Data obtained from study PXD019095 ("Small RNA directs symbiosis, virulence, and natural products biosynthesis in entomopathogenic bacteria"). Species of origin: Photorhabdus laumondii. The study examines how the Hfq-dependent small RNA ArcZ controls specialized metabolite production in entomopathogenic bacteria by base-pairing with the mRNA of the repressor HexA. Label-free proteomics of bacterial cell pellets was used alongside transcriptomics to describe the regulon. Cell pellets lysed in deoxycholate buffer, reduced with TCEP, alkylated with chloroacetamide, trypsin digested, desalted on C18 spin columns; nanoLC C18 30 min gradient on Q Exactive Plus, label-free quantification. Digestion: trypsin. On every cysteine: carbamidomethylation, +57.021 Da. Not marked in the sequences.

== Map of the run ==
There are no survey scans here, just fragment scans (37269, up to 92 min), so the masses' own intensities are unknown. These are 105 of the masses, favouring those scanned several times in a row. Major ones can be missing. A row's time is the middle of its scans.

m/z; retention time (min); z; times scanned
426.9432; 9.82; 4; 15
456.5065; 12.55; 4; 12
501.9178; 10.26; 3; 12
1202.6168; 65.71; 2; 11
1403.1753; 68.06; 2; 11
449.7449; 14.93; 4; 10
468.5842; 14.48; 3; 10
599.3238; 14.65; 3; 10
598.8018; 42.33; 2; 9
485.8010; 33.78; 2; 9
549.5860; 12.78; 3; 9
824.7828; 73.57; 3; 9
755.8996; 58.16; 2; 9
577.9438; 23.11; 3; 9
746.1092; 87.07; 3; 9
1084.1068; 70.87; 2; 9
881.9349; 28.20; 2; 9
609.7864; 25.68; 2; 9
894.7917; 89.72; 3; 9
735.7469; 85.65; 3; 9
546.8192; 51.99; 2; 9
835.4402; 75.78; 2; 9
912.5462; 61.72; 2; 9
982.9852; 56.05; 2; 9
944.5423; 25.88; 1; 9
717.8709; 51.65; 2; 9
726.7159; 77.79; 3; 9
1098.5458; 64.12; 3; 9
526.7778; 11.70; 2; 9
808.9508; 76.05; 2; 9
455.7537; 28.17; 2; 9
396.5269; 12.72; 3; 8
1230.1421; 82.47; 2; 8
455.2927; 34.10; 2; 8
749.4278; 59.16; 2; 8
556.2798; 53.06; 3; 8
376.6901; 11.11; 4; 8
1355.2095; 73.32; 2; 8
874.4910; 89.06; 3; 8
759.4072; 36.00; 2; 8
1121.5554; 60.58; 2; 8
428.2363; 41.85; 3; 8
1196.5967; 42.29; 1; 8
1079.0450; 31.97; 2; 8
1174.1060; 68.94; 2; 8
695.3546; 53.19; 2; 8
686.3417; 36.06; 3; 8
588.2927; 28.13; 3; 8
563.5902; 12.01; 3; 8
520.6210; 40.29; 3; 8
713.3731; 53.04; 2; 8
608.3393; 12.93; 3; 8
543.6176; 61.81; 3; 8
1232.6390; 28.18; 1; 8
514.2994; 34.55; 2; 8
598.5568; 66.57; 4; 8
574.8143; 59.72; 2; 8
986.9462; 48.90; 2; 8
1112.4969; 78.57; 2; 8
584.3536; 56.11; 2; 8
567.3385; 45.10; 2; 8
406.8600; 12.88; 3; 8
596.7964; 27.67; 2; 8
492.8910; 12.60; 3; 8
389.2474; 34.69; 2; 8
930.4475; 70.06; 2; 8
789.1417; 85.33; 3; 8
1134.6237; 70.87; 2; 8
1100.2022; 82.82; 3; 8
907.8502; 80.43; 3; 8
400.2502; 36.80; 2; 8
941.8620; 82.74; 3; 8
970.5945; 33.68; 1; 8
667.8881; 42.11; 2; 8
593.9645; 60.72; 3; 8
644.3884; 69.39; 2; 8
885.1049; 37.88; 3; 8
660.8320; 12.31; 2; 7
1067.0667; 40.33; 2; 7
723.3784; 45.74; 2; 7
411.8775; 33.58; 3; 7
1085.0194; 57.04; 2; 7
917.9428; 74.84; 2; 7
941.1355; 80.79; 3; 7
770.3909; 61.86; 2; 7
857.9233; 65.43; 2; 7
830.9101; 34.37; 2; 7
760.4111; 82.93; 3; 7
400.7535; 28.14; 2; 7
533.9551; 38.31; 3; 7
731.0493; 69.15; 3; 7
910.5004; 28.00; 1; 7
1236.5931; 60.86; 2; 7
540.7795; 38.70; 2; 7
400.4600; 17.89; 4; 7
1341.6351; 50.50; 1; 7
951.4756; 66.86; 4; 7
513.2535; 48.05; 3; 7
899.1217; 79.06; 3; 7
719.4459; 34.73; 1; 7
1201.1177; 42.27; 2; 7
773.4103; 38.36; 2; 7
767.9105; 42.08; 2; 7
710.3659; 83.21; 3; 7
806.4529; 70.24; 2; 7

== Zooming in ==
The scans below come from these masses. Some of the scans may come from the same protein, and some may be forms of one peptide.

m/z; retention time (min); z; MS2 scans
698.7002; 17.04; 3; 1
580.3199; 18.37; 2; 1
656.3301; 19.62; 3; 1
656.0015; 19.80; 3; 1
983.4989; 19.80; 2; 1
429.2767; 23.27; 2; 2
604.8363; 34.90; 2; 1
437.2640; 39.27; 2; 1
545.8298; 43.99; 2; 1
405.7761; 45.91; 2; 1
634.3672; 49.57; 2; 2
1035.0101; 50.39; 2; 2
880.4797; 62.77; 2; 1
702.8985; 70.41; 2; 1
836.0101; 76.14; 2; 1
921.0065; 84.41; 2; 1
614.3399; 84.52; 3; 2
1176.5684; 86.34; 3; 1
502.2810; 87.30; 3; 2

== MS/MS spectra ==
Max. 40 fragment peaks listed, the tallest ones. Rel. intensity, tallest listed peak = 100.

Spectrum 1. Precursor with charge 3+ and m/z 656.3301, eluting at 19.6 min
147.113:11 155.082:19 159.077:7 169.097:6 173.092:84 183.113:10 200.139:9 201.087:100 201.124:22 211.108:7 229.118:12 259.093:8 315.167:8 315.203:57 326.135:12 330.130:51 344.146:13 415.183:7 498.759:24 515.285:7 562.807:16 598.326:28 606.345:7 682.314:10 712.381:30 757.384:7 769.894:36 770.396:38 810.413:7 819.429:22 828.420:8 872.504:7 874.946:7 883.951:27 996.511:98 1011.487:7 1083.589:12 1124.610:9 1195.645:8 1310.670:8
Identified fragments: 147.113 = y1 +K, 315.203 = y3 +PA, 515.285 = y5 +AE, 757.384 = y7 +NQ, 828.420 = y8 +A, 996.511 = y10 +PA, 498.759 = y10++, 1124.610 = y11 +K, 562.807 = y11++, 1195.645 = y12 +A, 598.326 = y12++, 1310.670 = y13 +N(+0.98), 712.381 = y14++ +L, 769.894 = y15++ +D, 819.429 = y16++ +V, 883.951 = y17++ +E, 201.087 = b2 +AE, 330.130 = b3 +E, 200.139 = y2-H2O, 201.124 = y2-NH3, 810.413 = y8-H2O, 874.946 = y17-H2O++, 173.092 = a2, 169.097 = int PA, 211.108 = int EV-H2O, 229.118 = int EV, 259.093 = int EE, 315.167 = int N(+0.98)AK, 326.135 = int EVD-H2O, 344.146 = int EVD, 415.183 = int DLN(+0.98)A, 770.396 = y15++ isotope
Hits:
1) AEEVDLN(+0.98)AKPAANQAEPAK [high, 98%]
Source protein: Efflux RND transporter periplasmic adaptor subunit (GPY51_11165, A0A6L9JMP3)

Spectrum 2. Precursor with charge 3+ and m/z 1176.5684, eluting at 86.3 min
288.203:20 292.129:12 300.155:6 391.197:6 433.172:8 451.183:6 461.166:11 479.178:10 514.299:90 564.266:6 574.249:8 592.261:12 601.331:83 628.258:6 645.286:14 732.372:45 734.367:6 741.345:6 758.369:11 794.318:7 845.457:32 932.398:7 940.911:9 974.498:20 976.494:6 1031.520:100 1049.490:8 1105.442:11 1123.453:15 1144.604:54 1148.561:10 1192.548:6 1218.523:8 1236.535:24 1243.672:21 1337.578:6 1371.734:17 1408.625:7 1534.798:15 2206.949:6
Identified fragments: 288.203 = y2 +IR, 514.299 = y4 +PE, 601.331 = y5 +S, 732.372 = y6 +M, 845.457 = y7 +L, 974.498 = y8 +E, 1031.520 = y9 +G, 1144.604 = y10 +L, 1243.672 = y11 +V, 1371.734 = y12 +Q, 1534.798 = y13 +Y, 479.178 = b4, 592.261 = b5 +I, 794.318 = b7 +SD, 1123.453 = b11, 1236.535 = b12 +I, 1337.578 = b13 +T, 1408.625 = b14 +A, 461.166 = b4-H2O, 574.249 = b5-H2O, 1105.442 = b11-H2O, 1218.523 = b12-H2O, 451.183 = a4, 564.266 = a5, 292.129 = int YQ, 300.155 = int LGE, 391.197 = int YQV
Hits:
1) EEGYISDSGNAITANTQELYQVLGELMSPEIR [high, 99%]
Source protein: Glycerol-3-phosphate acyltransferase (plsB, Q7MZB7)

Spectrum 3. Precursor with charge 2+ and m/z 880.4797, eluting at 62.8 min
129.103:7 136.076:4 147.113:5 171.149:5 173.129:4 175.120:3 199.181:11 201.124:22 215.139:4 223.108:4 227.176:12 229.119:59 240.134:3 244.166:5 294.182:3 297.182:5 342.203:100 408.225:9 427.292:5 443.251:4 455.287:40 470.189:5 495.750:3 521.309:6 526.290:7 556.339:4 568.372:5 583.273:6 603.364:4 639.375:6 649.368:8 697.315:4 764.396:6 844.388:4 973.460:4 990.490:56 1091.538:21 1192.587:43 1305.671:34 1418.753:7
Identified fragments: 147.113 = y1 +K, 294.182 = y2 +F, 408.225 = y3 +N, 521.309 = y4 +I, 649.368 = y5 +Q, 764.396 = y6 +D, 990.490 = y8 +PE, 495.750 = y8++, 1091.538 = y9 +T, 1192.587 = y10 +T, 1305.671 = y11 +I, 1418.753 = y12 +I, 229.119 = b2 +DI, 342.203 = b3 +L, 455.287 = b4 +I, 568.372 = b5 +I, 129.103 = y1-H2O, 973.460 = y8-NH3, 201.124 = a2, 427.292 = a4, 199.181 = int IL-CO, 215.139 = int IT, 227.176 = int IL, 470.189 = int PEDQ, 583.273 = int PEDQI, 697.315 = int PEDQIN
Hits:
1) DILIITTPEDQINFK [high, 99%]
Source protein: Glucose-1-phosphate thymidylyltransferase (wblO, Q7MY77)

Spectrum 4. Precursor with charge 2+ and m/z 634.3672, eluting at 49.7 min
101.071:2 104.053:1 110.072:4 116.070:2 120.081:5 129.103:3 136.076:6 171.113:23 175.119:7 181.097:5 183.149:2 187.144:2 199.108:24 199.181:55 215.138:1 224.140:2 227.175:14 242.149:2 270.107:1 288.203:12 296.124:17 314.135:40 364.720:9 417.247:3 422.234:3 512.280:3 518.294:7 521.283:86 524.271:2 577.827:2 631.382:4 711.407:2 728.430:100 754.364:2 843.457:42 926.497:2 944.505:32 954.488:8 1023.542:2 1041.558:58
Identified fragments: 175.119 = y1 +R, 288.203 = y2 +L, 417.247 = y3 +E, 518.294 = y4 +T, 631.382 = y5 +I, 728.430 = y6 +P, 364.720 = y6++, 843.457 = y7 +D, 422.234 = y7++, 944.505 = y8 +T, 1041.558 = y9 +P, 521.283 = y9++, 577.827 = y10++ +I, 227.175 = b2 +LI, 711.407 = y6-NH3, 926.497 = y8-H2O, 1023.542 = y9-H2O, 512.280 = y9-H2O++, 199.181 = a2, 171.113 = int PT-CO, 181.097 = int PT-H2O, 187.144 = int IT-CO, 199.108 = int PT, 215.138 = int IT, 296.124 = int PTD-H2O, 314.135 = int PTD, 524.271 = int PTDPI
Hits:
1) LIPTDPITELR [high, 99%]
Source protein: Glycerol-3-phosphate acyltransferase (plsB, Q7MZB7)

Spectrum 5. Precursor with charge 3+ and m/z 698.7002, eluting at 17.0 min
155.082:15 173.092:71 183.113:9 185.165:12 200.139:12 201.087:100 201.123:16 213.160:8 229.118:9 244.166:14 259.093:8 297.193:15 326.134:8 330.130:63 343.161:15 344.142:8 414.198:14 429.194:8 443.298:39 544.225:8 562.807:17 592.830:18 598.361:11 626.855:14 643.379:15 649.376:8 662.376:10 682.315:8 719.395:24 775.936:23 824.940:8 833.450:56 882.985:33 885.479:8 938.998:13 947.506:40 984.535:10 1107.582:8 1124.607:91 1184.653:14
Compared with scan 1, this peptide measures about 127.11 Da heavier. Recurring here: scan 1's b2 and b3. Moved by the same mass, divided by the ion's charge: scan 1's y14++ to 775.936 (y15++ here), y15++ to 833.450 (y16++ here), y16++ to 882.985 (y17++ here), y17++ to 947.506 (y18++ here).
Identified fragments: 443.298 = y4, 643.379 = y6 +AE, 885.479 = y8 +NQ, 1124.607 = y11 +PAA, 562.807 = y11++, 626.855 = y12++ +K, 662.376 = y13++ +A, 719.395 = y14++ +N, 775.936 = y15++ +L, 833.450 = y16++ +D, 882.985 = y17++ +V, 947.506 = y18++ +E, 201.087 = b2 +AE, 330.130 = b3 +E, 429.194 = b4 +V, 544.225 = b5 +D, 1107.582 = y11-NH3, 824.940 = y16-NH3++, 938.998 = y18-NH3++, 173.092 = a2, 200.139 = int AK, 201.123 = int EV-CO, 229.118 = int EV, 259.093 = int EE, 297.193 = int AKP, 326.134 = int EVD-H2O, 343.161 = int DLN, 344.142 = int EVD, 414.198 = int DLNA
Hits:
1) AEEVDLNAKPAANQAEPAKK [high, 99%]
Source protein: Efflux RND transporter periplasmic adaptor subunit (GPY51_11165, A0A6L9JMP3)

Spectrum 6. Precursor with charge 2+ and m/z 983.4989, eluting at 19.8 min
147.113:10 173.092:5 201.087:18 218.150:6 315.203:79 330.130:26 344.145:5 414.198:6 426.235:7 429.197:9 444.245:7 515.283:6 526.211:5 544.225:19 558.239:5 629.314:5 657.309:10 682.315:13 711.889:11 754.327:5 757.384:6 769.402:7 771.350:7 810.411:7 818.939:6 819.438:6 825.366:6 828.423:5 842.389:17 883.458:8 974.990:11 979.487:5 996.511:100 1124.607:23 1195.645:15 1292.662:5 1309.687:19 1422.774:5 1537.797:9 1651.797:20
Compared with scan 1, the neutral mass is about 0.99 Da lighter. Shared peaks include scan 1's y1, y3, y5, y7, y8, y10, y11 and y12. Shifted by that mass, divided by the ion's charge: scan 1's y13 to 1309.687, y14++ to 711.889, y15++ to 769.402, y16++ to 818.939, y17++ to 883.458.
Identified fragments: 147.113 = y1 +K, 218.150 = y2 +A, 315.203 = y3 +P, 444.245 = y4 +E, 515.283 = y5 +A, 757.384 = y7 +NQ, 828.423 = y8 +A, 996.511 = y10 +PA, 1124.607 = y11 +K, 1195.645 = y12 +A, 1309.687 = y13 +N, 1422.774 = y14 +L, 711.889 = y14++, 1537.797 = y15 +D, 769.402 = y15++, 818.939 = y16++ +V, 883.458 = y17++ +E, 201.087 = b2 +AE, 330.130 = b3 +E, 429.197 = b4 +V, 544.225 = b5 +D, 657.309 = b6 +L, 771.350 = b7 +N, 842.389 = b8 +A, 1651.797 = b16, 426.235 = y4-H2O, 810.411 = y8-H2O, 979.487 = y10-NH3, 1292.662 = y13-NH3, 526.211 = b5-H2O, 754.327 = b7-NH3, 825.366 = b8-NH3, 173.092 = a2, 629.314 = a6, 974.990 = prec-NH3++, 344.145 = int EVD, 414.198 = int DLNA, 819.438 = y16++ isotope
Hits:
1) AEEVDLNAKPAANQAEPAK [high, 99%]
Source protein: Efflux RND transporter periplasmic adaptor subunit (GPY51_11165, A0A6L9JMP3)

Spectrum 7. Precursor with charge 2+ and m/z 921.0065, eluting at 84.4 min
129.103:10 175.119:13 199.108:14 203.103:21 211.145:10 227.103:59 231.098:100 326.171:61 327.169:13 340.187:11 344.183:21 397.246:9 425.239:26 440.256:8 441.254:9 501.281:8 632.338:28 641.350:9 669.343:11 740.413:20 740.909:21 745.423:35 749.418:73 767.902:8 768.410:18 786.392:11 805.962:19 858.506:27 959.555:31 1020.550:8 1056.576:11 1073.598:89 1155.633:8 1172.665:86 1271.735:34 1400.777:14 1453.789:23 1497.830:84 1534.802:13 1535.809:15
Identified fragments: 175.119 = y1 +R, 632.338 = y5, 745.423 = y6 +I, 858.506 = y7 +L, 959.555 = y8 +T, 1073.598 = y9 +N, 1172.665 = y10 +V, 1271.735 = y11 +V, 1400.777 = y12 +E, 1497.830 = y13 +P, 749.418 = y13++, 805.962 = y14++ +L, 231.098 = b2 +TE, 344.183 = b3 +L, 669.343 = b6 +PEV, 768.410 = b7 +V, 1056.576 = y9-NH3, 1155.633 = y10-NH3, 740.413 = y13-H2O++, 740.909 = y13-NH3++, 326.171 = b3-H2O, 203.103 = a2, 641.350 = a6, 199.108 = int PE-CO, 211.145 = int LP, 227.103 = int PE, 340.187 = int ELP, 425.239 = int PEVV, 327.169 = b3-H2O isotope
Hits:
1) TELPEVVNTLINELTR [high, 99%]
Source protein: Glycerol-3-phosphate acyltransferase (plsB, Q7MZB7)

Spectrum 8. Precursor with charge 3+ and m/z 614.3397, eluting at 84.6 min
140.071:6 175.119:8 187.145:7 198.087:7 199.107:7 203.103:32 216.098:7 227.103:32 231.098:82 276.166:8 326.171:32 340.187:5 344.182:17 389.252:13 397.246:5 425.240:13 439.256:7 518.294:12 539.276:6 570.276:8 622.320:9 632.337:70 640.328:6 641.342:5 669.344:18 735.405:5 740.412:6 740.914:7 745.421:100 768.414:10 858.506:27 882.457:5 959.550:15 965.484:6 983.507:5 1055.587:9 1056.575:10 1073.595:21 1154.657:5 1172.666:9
The same neutral mass as scan 7, in a different charge state and at about the same time. Shared peaks include that scan's b7, y1, y5, y6, y7, y8, y9 and y10.
Identified fragments: 175.119 = y1 +R, 276.166 = y2 +T, 389.252 = y3 +L, 518.294 = y4 +E, 632.337 = y5 +N, 745.421 = y6 +I, 858.506 = y7 +L, 959.550 = y8 +T, 1073.595 = y9 +N, 1172.666 = y10 +V, 231.098 = b2 +TE, 344.182 = b3 +L, 570.276 = b5 +PE, 669.344 = b6 +V, 768.414 = b7 +V, 882.457 = b8 +N, 983.507 = b9 +T, 1055.587 = y9-H2O, 1056.575 = y9-NH3, 1154.657 = y10-H2O, 740.412 = y13-H2O++, 326.171 = b3-H2O, 203.103 = a2, 641.342 = a6, 198.087 = int NT-H2O, 199.107 = int PE-CO, 216.098 = int NT, 227.103 = int PE, 340.187 = int ELP, 425.240 = int PEVV, 439.256 = int LPEV, 539.276 = int PEVVN, 640.328 = int PEVVNT, 740.914 = y13-H2O++ isotope
Hits:
1) TELPEVVNTLINELTR [high, 99%]
Source protein: Glycerol-3-phosphate acyltransferase (plsB, Q7MZB7)

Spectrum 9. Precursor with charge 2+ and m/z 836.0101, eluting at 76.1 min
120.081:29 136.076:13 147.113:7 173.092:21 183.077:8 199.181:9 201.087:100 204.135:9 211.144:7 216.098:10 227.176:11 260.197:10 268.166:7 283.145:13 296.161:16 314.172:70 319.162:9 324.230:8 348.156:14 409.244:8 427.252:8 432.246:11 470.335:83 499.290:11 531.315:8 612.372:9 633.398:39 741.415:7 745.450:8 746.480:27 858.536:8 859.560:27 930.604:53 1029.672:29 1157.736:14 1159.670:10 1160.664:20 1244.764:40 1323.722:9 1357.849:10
Identified fragments: 147.113 = y1 +K, 260.197 = y2 +L, 470.335 = y4 +PL, 633.398 = y5 +Y, 746.480 = y6 +I, 859.560 = y7 +I, 930.604 = y8 +A, 1029.672 = y9 +V, 1157.736 = y10 +Q, 1244.764 = y11 +S, 1357.849 = y12 +L, 201.087 = b2 +EA, 314.172 = b3 +L, 427.252 = b4 +L, 741.415 = b7 +SQV, 183.077 = b2-H2O, 296.161 = b3-H2O, 409.244 = b4-H2O, 173.092 = a2, 199.181 = int LL-CO, 211.144 = int PL, 216.098 = int SQ, 227.176 = int LL, 324.230 = int PLL, 136.076 = imm(Y)
Hits:
1) EALLSQVAIIYPLLK [high, 99%]
Source protein: Glycerol-3-phosphate acyltransferase (plsB, Q7MZB7)
Further peaks fit a co-eluting peptide: AEFYSDVLTLVIDGK, charge 2, m/z 835.44; its peaks: 204.135 = y2, 319.162 = y3, 348.156 = b3, 432.246 = y4, 531.315 = y5, 745.450 = y7, 858.536 = y8, 1159.670 = y11

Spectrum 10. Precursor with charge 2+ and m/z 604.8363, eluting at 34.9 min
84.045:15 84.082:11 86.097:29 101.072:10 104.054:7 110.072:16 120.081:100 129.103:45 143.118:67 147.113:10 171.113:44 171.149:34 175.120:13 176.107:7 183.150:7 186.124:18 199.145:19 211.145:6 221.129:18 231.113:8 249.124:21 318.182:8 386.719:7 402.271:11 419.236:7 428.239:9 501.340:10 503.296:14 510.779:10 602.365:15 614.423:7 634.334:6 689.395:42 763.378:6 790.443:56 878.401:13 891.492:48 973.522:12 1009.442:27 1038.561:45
Identified fragments: 175.120 = y1 +R, 503.296 = y4 +NTL, 602.365 = y5 +V, 689.395 = y6 +S, 790.443 = y7 +T, 891.492 = y8 +T, 1038.561 = y9 +F, 171.113 = b2 +AV, 318.182 = b3 +F, 386.719 = y7-H2O++, 510.779 = y9-H2O++, 143.118 = a2, 221.129 = int FT-CO, 231.113 = int FT-H2O, 249.124 = int FT, 86.097 = imm(L/I), 120.081 = imm(F)
Hits:
1) AVFTTSVNTLR [high, 99%]
Source protein: Glycerol-3-phosphate acyltransferase (plsB, Q7MZB7)

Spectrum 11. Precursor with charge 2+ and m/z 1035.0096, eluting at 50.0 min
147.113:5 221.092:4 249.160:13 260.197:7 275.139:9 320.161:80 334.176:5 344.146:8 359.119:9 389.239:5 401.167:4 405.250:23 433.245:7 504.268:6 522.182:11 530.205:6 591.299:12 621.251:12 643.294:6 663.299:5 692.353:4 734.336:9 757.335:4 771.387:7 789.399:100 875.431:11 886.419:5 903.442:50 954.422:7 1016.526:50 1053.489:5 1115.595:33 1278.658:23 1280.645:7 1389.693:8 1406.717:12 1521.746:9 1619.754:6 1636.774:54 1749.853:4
Identified fragments: none
Hits: unidentified
A peptide near this m/z would explain some peaks: VGYINDQYVLNPTSDELK, charge 2, m/z 1034.51; its peaks: 147.113 = y1, 260.197 = y2, 320.161 = b3, 389.239 = y3, 433.245 = b4, 504.268 = y4, 591.299 = y5, 692.353 = y6, 789.399 = y7, 903.442 = y8, 1016.526 = y9, 1115.595 = y10, 1278.658 = y11, 1406.717 = y12, 1521.746 = y13

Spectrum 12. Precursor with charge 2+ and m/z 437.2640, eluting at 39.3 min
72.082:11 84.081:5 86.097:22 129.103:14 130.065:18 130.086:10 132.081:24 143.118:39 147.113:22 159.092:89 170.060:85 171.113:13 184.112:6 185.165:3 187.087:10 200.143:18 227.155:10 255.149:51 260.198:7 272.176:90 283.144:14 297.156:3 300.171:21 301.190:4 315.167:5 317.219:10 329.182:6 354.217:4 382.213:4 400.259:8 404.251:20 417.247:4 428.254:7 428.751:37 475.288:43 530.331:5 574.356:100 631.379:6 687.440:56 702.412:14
Identified fragments: 147.113 = y1 +K, 260.198 = y2 +L, 317.219 = y3 +G, 404.251 = y4 +S, 475.288 = y5 +A, 574.356 = y6 +V, 687.440 = y7 +L, 300.171 = b2 +WL, 129.103 = y1-H2O, 130.086 = y1-NH3, 272.176 = a2, 428.254 = prec-H2O++, 428.751 = prec-NH3++, 315.167 = int VASG, 329.182 = int ASGL, 72.082 = imm(V), 84.081 = imm(K-NH3), 86.097 = imm(L/I), 159.092 = imm(W)
Hits:
1) WLVASGLK [high, 99%]
Source protein: Efflux RND transporter periplasmic adaptor subunit (GPY51_11165, A0A6L9JMP3)
Further peaks fit a co-eluting peptide: GIATLLER, charge 2, m/z 436.76; its peaks: 171.113 = b2, 417.247 = y3, 530.331 = y4, 631.379 = y5, 702.412 = y6

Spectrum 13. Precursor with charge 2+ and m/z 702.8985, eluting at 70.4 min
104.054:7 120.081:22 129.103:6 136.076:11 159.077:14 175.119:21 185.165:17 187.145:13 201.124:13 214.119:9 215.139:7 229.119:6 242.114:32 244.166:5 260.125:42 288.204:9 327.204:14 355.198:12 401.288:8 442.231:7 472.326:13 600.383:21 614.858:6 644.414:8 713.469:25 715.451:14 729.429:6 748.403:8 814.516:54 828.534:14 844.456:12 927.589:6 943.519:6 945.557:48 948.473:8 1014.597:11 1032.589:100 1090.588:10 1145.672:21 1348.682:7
Identified fragments: 175.119 = y1 +R, 288.204 = y2 +L, 401.288 = y3 +L, 472.326 = y4 +A, 600.383 = y5 +Q, 713.469 = y6 +L, 814.516 = y7 +T, 945.557 = y8 +M, 1032.589 = y9 +S, 1145.672 = y10 +L, 159.077 = b2 +TG, 260.125 = b3 +T, 614.858 = y11-H2O++, 242.114 = b3-H2O, 355.198 = b4-H2O, 442.231 = b5-H2O, 187.145 = int TL-CO, 201.124 = int LS, 215.139 = int TL, 104.054 = imm(M)
Hits:
1) TGTLSMTLQALLR [high, 99%]
Source protein: Glycerol-3-phosphate acyltransferase (plsB, Q7MZB7)
Further peaks fit a co-eluting peptide: LVPSYTVEEFVDSLEKPR, charge 3, m/z 703.37; its peaks: 729.429 = y6, 844.456 = y7, 943.519 = y8, 1090.588 = y9, 1348.682 = y11

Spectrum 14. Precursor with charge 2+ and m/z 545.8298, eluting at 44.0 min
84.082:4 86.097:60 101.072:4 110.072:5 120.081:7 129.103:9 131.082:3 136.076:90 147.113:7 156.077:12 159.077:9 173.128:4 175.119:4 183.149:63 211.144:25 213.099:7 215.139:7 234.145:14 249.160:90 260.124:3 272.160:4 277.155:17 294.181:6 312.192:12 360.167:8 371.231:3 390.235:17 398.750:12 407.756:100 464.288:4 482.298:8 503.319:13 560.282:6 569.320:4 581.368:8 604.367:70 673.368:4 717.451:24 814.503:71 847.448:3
Identified fragments: 147.113 = y1 +K, 234.145 = y2 +S, 390.235 = y4 +GV, 503.319 = y5 +I, 604.367 = y6 +T, 717.451 = y7 +I, 814.503 = y8 +P, 407.756 = y8++, 277.155 = b2 +LY, 129.103 = y1-H2O, 398.750 = y8-H2O++, 249.160 = a2, 183.149 = int PI-CO, 211.144 = int PI, 215.139 = int IT, 272.160 = int TIG, 294.181 = int PIT-H2O, 312.192 = int PIT, 371.231 = int TIGV, 482.298 = int PITIG, 581.368 = int PITIGV, 84.082 = imm(K-NH3), 86.097 = imm(L/I), 136.076 = imm(Y)
Hits:
1) LYPITIGVSK [high, 99%]
Source protein: Glucose-1-phosphate thymidylyltransferase (wblO, Q7MY77)

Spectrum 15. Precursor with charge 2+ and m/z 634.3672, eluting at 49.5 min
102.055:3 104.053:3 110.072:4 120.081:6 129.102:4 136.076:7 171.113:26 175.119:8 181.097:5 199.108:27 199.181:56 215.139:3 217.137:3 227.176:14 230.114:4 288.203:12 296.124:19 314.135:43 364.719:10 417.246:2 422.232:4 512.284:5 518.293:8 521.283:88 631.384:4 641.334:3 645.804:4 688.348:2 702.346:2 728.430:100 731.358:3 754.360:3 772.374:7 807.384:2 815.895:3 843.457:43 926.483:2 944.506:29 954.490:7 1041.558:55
The same precursor as scan 4 and at about the same time. Shared peaks include that scan's y5, y6, y6++, y7, y7++, y8, y9 and y9++.
Identified fragments: 175.119 = y1 +R, 288.203 = y2 +L, 417.246 = y3 +E, 518.293 = y4 +T, 631.384 = y5 +I, 728.430 = y6 +P, 364.719 = y6++, 843.457 = y7 +D, 422.232 = y7++, 944.506 = y8 +T, 1041.558 = y9 +P, 521.283 = y9++, 227.176 = b2 +LI, 199.181 = a2, 171.113 = int PT-CO, 181.097 = int PT-H2O, 199.108 = int PT, 215.139 = int IT, 296.124 = int PTD-H2O, 314.135 = int PTD, 102.055 = imm(E)
Hits:
1) LIPTDPITELR [high, 99%]
Source protein: Glycerol-3-phosphate acyltransferase (plsB, Q7MZB7)

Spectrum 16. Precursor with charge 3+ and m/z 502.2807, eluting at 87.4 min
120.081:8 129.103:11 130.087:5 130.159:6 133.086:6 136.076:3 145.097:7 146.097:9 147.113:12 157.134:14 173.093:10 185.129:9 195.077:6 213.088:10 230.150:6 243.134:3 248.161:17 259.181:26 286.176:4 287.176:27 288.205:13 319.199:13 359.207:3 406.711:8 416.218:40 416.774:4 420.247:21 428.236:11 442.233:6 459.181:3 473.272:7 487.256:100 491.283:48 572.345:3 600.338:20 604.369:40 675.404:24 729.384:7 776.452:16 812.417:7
Identified fragments: none
Hits: no reliable match

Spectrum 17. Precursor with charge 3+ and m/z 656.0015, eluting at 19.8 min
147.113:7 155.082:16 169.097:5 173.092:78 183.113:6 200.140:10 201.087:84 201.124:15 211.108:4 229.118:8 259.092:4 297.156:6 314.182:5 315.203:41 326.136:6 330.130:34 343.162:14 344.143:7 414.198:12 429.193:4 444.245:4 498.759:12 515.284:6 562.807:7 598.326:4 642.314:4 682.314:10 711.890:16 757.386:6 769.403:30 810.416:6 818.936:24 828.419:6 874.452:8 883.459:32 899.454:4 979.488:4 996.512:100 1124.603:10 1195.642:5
Same neutral mass as scan 6, at another charge and at about the same time. Recurring here: scan 6's y8, y10, y11, y12, y14++, y15++, y16++ and y17++.
Identified fragments: 147.113 = y1 +K, 315.203 = y3 +PA, 444.245 = y4 +E, 515.284 = y5 +A, 757.386 = y7 +NQ, 828.419 = y8 +A, 899.454 = y9 +A, 996.512 = y10 +P, 498.759 = y10++, 1124.603 = y11 +K, 562.807 = y11++, 1195.642 = y12 +A, 598.326 = y12++, 711.890 = y14++ +LN, 769.403 = y15++ +D, 818.936 = y16++ +V, 883.459 = y17++ +E, 201.087 = b2 +AE, 330.130 = b3 +E, 200.140 = y2-H2O, 201.124 = y2-NH3, 810.416 = y8-H2O, 979.488 = y10-NH3, 874.452 = y17-H2O++, 173.092 = a2, 169.097 = int PA, 211.108 = int EV-H2O, 229.118 = int EV, 259.092 = int EE, 314.182 = int NAK, 326.136 = int EVD-H2O, 343.162 = int DLN, 344.143 = int EVD, 414.198 = int DLNA
Hits:
1) AEEVDLNAKPAANQAEPAK [high, 99%]
Source protein: Efflux RND transporter periplasmic adaptor subunit (GPY51_11165, A0A6L9JMP3)

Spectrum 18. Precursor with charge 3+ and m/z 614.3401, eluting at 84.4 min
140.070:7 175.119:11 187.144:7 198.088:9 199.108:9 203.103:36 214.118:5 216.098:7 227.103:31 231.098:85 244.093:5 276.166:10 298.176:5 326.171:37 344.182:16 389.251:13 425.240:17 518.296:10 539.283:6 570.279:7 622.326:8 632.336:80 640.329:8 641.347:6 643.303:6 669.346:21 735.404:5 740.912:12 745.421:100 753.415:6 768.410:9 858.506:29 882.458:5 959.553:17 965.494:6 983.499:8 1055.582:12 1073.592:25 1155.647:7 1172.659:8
Same neutral mass as scan 7, at another charge and at about the same time. The peaks in common include scan 7's b7, y1, y5, y6, y7, y8, y9 and y10.
Identified fragments: 175.119 = y1 +R, 276.166 = y2 +T, 389.251 = y3 +L, 518.296 = y4 +E, 632.336 = y5 +N, 745.421 = y6 +I, 858.506 = y7 +L, 959.553 = y8 +T, 1073.592 = y9 +N, 1172.659 = y10 +V, 231.098 = b2 +TE, 344.182 = b3 +L, 570.279 = b5 +PE, 669.346 = b6 +V, 768.410 = b7 +V, 882.458 = b8 +N, 983.499 = b9 +T, 1055.582 = y9-H2O, 1155.647 = y10-NH3, 740.912 = y13-NH3++, 326.171 = b3-H2O, 965.494 = b9-H2O, 203.103 = a2, 641.347 = a6, 198.088 = int NT-H2O, 199.108 = int PE-CO, 214.118 = int VN, 216.098 = int NT, 227.103 = int PE, 244.093 = int NE, 425.240 = int PEVV, 539.283 = int PEVVN, 640.329 = int PEVVNT
Hits:
1) TELPEVVNTLINELTR [high, 99%]
Source protein: Glycerol-3-phosphate acyltransferase (plsB, Q7MZB7)

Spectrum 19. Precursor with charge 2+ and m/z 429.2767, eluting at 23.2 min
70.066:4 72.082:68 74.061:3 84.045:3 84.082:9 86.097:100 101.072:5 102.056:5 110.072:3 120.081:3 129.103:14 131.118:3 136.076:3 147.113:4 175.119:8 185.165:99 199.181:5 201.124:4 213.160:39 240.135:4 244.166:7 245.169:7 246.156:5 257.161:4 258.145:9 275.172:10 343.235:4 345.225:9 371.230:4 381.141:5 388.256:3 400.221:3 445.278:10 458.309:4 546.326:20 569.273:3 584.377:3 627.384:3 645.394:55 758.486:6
Identified fragments: 147.113 = y1 +K, 275.172 = y2 +Q, 388.256 = y3 +L, 445.278 = y4 +G, 546.326 = y5 +T, 645.394 = y6 +V, 758.486 = y7 +I, 213.160 = b2 +VI, 129.103 = y1-H2O, 257.161 = y2-H2O, 258.145 = y2-NH3, 371.230 = y3-NH3, 627.384 = y6-H2O, 185.165 = a2, 201.124 = int VT, 400.221 = int TGLQ, 72.082 = imm(V), 74.061 = imm(T), 84.045 = imm(Q-NH3), 84.082 = imm(K-NH3), 86.097 = imm(L/I), 101.072 = imm(Q)
Hits:
1) VIVTGLQK [high, 99%]
Source protein: Efflux RND transporter periplasmic adaptor subunit (GPY51_11165, A0A6L9JMP3)

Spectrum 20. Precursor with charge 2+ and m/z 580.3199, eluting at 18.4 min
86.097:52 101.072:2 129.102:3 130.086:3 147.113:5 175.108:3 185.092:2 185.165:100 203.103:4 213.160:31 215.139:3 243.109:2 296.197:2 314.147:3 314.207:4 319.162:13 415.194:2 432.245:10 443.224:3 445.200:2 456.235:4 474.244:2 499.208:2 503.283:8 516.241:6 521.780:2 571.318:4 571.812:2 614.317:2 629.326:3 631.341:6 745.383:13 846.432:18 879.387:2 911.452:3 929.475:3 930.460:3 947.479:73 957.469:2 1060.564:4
Identified fragments: 147.113 = y1 +K, 319.162 = y3 +GD, 432.245 = y4 +I, 503.283 = y5 +A, 631.341 = y6 +Q, 745.383 = y7 +N, 846.432 = y8 +T, 947.479 = y9 +T, 474.244 = y9++, 1060.564 = y10 +I, 213.160 = b2 +VI, 314.207 = b3 +T, 129.102 = y1-H2O, 130.086 = y1-NH3, 614.317 = y6-NH3, 929.475 = y9-H2O, 930.460 = y9-NH3, 521.780 = y10-H2O++, 296.197 = b3-H2O, 185.165 = a2, 571.318 = prec-H2O++, 571.812 = prec-NH3++, 175.108 = int TT-CO, 185.092 = int TT-H2O, 203.103 = int TT, 215.139 = int IT, 243.109 = int NQ, 314.147 = int NQA, 415.194 = int TNQA, 445.200 = int TTNQ, 86.097 = imm(L/I), 101.072 = imm(Q)
Hits:
1) VITTNQAIGDK [high, 99%]
Source protein: Efflux RND transporter periplasmic adaptor subunit (GPY51_11165, A0A6L9JMP3)

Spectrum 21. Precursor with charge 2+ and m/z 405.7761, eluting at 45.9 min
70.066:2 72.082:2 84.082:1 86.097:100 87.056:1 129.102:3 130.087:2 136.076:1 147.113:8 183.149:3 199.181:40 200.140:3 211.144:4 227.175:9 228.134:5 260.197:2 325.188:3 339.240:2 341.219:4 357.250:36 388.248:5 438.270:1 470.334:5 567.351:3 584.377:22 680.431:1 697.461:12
Identified fragments: 147.113 = y1 +K, 260.197 = y2 +L, 357.250 = y3 +P, 470.334 = y4 +L, 584.377 = y5 +N, 697.461 = y6 +L, 227.175 = b2 +LL, 341.219 = b3 +N, 129.102 = y1-H2O, 130.087 = y1-NH3, 339.240 = y3-H2O, 567.351 = y5-NH3, 680.431 = y6-NH3, 199.181 = a2, 183.149 = int LP-CO, 200.140 = int LN-CO, 211.144 = int LP, 228.134 = int LN, 325.188 = int NLP, 438.270 = int LNLP, 70.066 = imm(P), 84.082 = imm(K-NH3), 86.097 = imm(L/I), 87.056 = imm(N)
Hits:
1) LLNLPLK [high, 99%]
Source protein: Glycerol-3-phosphate acyltransferase (plsB, Q7MZB7)

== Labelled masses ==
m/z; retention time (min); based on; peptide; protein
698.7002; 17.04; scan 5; AEEVDLNAKPAANQAEPAKK; Efflux RND transporter periplasmic adaptor subunit (A0A6L9JMP3)
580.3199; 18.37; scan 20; VITTNQAIGDK; Efflux RND transporter periplasmic adaptor subunit (A0A6L9JMP3)
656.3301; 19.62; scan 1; AEEVDLN(+0.98)AKPAANQAEPAK; Efflux RND transporter periplasmic adaptor subunit (A0A6L9JMP3)
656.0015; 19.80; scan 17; AEEVDLNAKPAANQAEPAK; Efflux RND transporter periplasmic adaptor subunit (A0A6L9JMP3)
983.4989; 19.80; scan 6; AEEVDLNAKPAANQAEPAK; Efflux RND transporter periplasmic adaptor subunit (A0A6L9JMP3)
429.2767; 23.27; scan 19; VIVTGLQK; Efflux RND transporter periplasmic adaptor subunit (A0A6L9JMP3)
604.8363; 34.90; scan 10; AVFTTSVNTLR; plsB
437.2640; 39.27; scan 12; WLVASGLK; Efflux RND transporter periplasmic adaptor subunit (A0A6L9JMP3)
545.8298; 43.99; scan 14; LYPITIGVSK; wblO
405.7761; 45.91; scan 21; LLNLPLK; plsB
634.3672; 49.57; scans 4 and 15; LIPTDPITELR; plsB
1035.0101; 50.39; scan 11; no label; -
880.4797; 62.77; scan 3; DILIITTPEDQINFK; wblO
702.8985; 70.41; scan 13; TGTLSMTLQALLR; plsB
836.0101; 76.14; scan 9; EALLSQVAIIYPLLK; plsB
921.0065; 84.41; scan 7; TELPEVVNTLINELTR; plsB
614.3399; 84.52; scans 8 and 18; TELPEVVNTLINELTR; plsB
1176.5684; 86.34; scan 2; EEGYISDSGNAITANTQELYQVLGELMSPEIR; plsB
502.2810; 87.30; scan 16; no label; -

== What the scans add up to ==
- Scans 1, 5, 6, 12, 17, 19 and 20: 5 peptides of Efflux RND transporter periplasmic adaptor subunit (GPY51_11165, A0A6L9JMP3). These scans cover residues 338-356, 361-368 and 377-396 of its 397 residues.
- Scans 2, 4, 7, 8, 9, 10, 13, 15, 18 and 21: 7 peptides of Glycerol-3-phosphate acyltransferase (plsB, Q7MZB7). These scans cover residues 11-17, 24-34, 398-410, 635-649, 659-674 and 754-796 of its 818 residues.
- Scans 3 and 14: 2 peptides of Glucose-1-phosphate thymidylyltransferase (wblO, Q7MY77). These scans cover residues 14-23 and 48-62 of its 290 residues.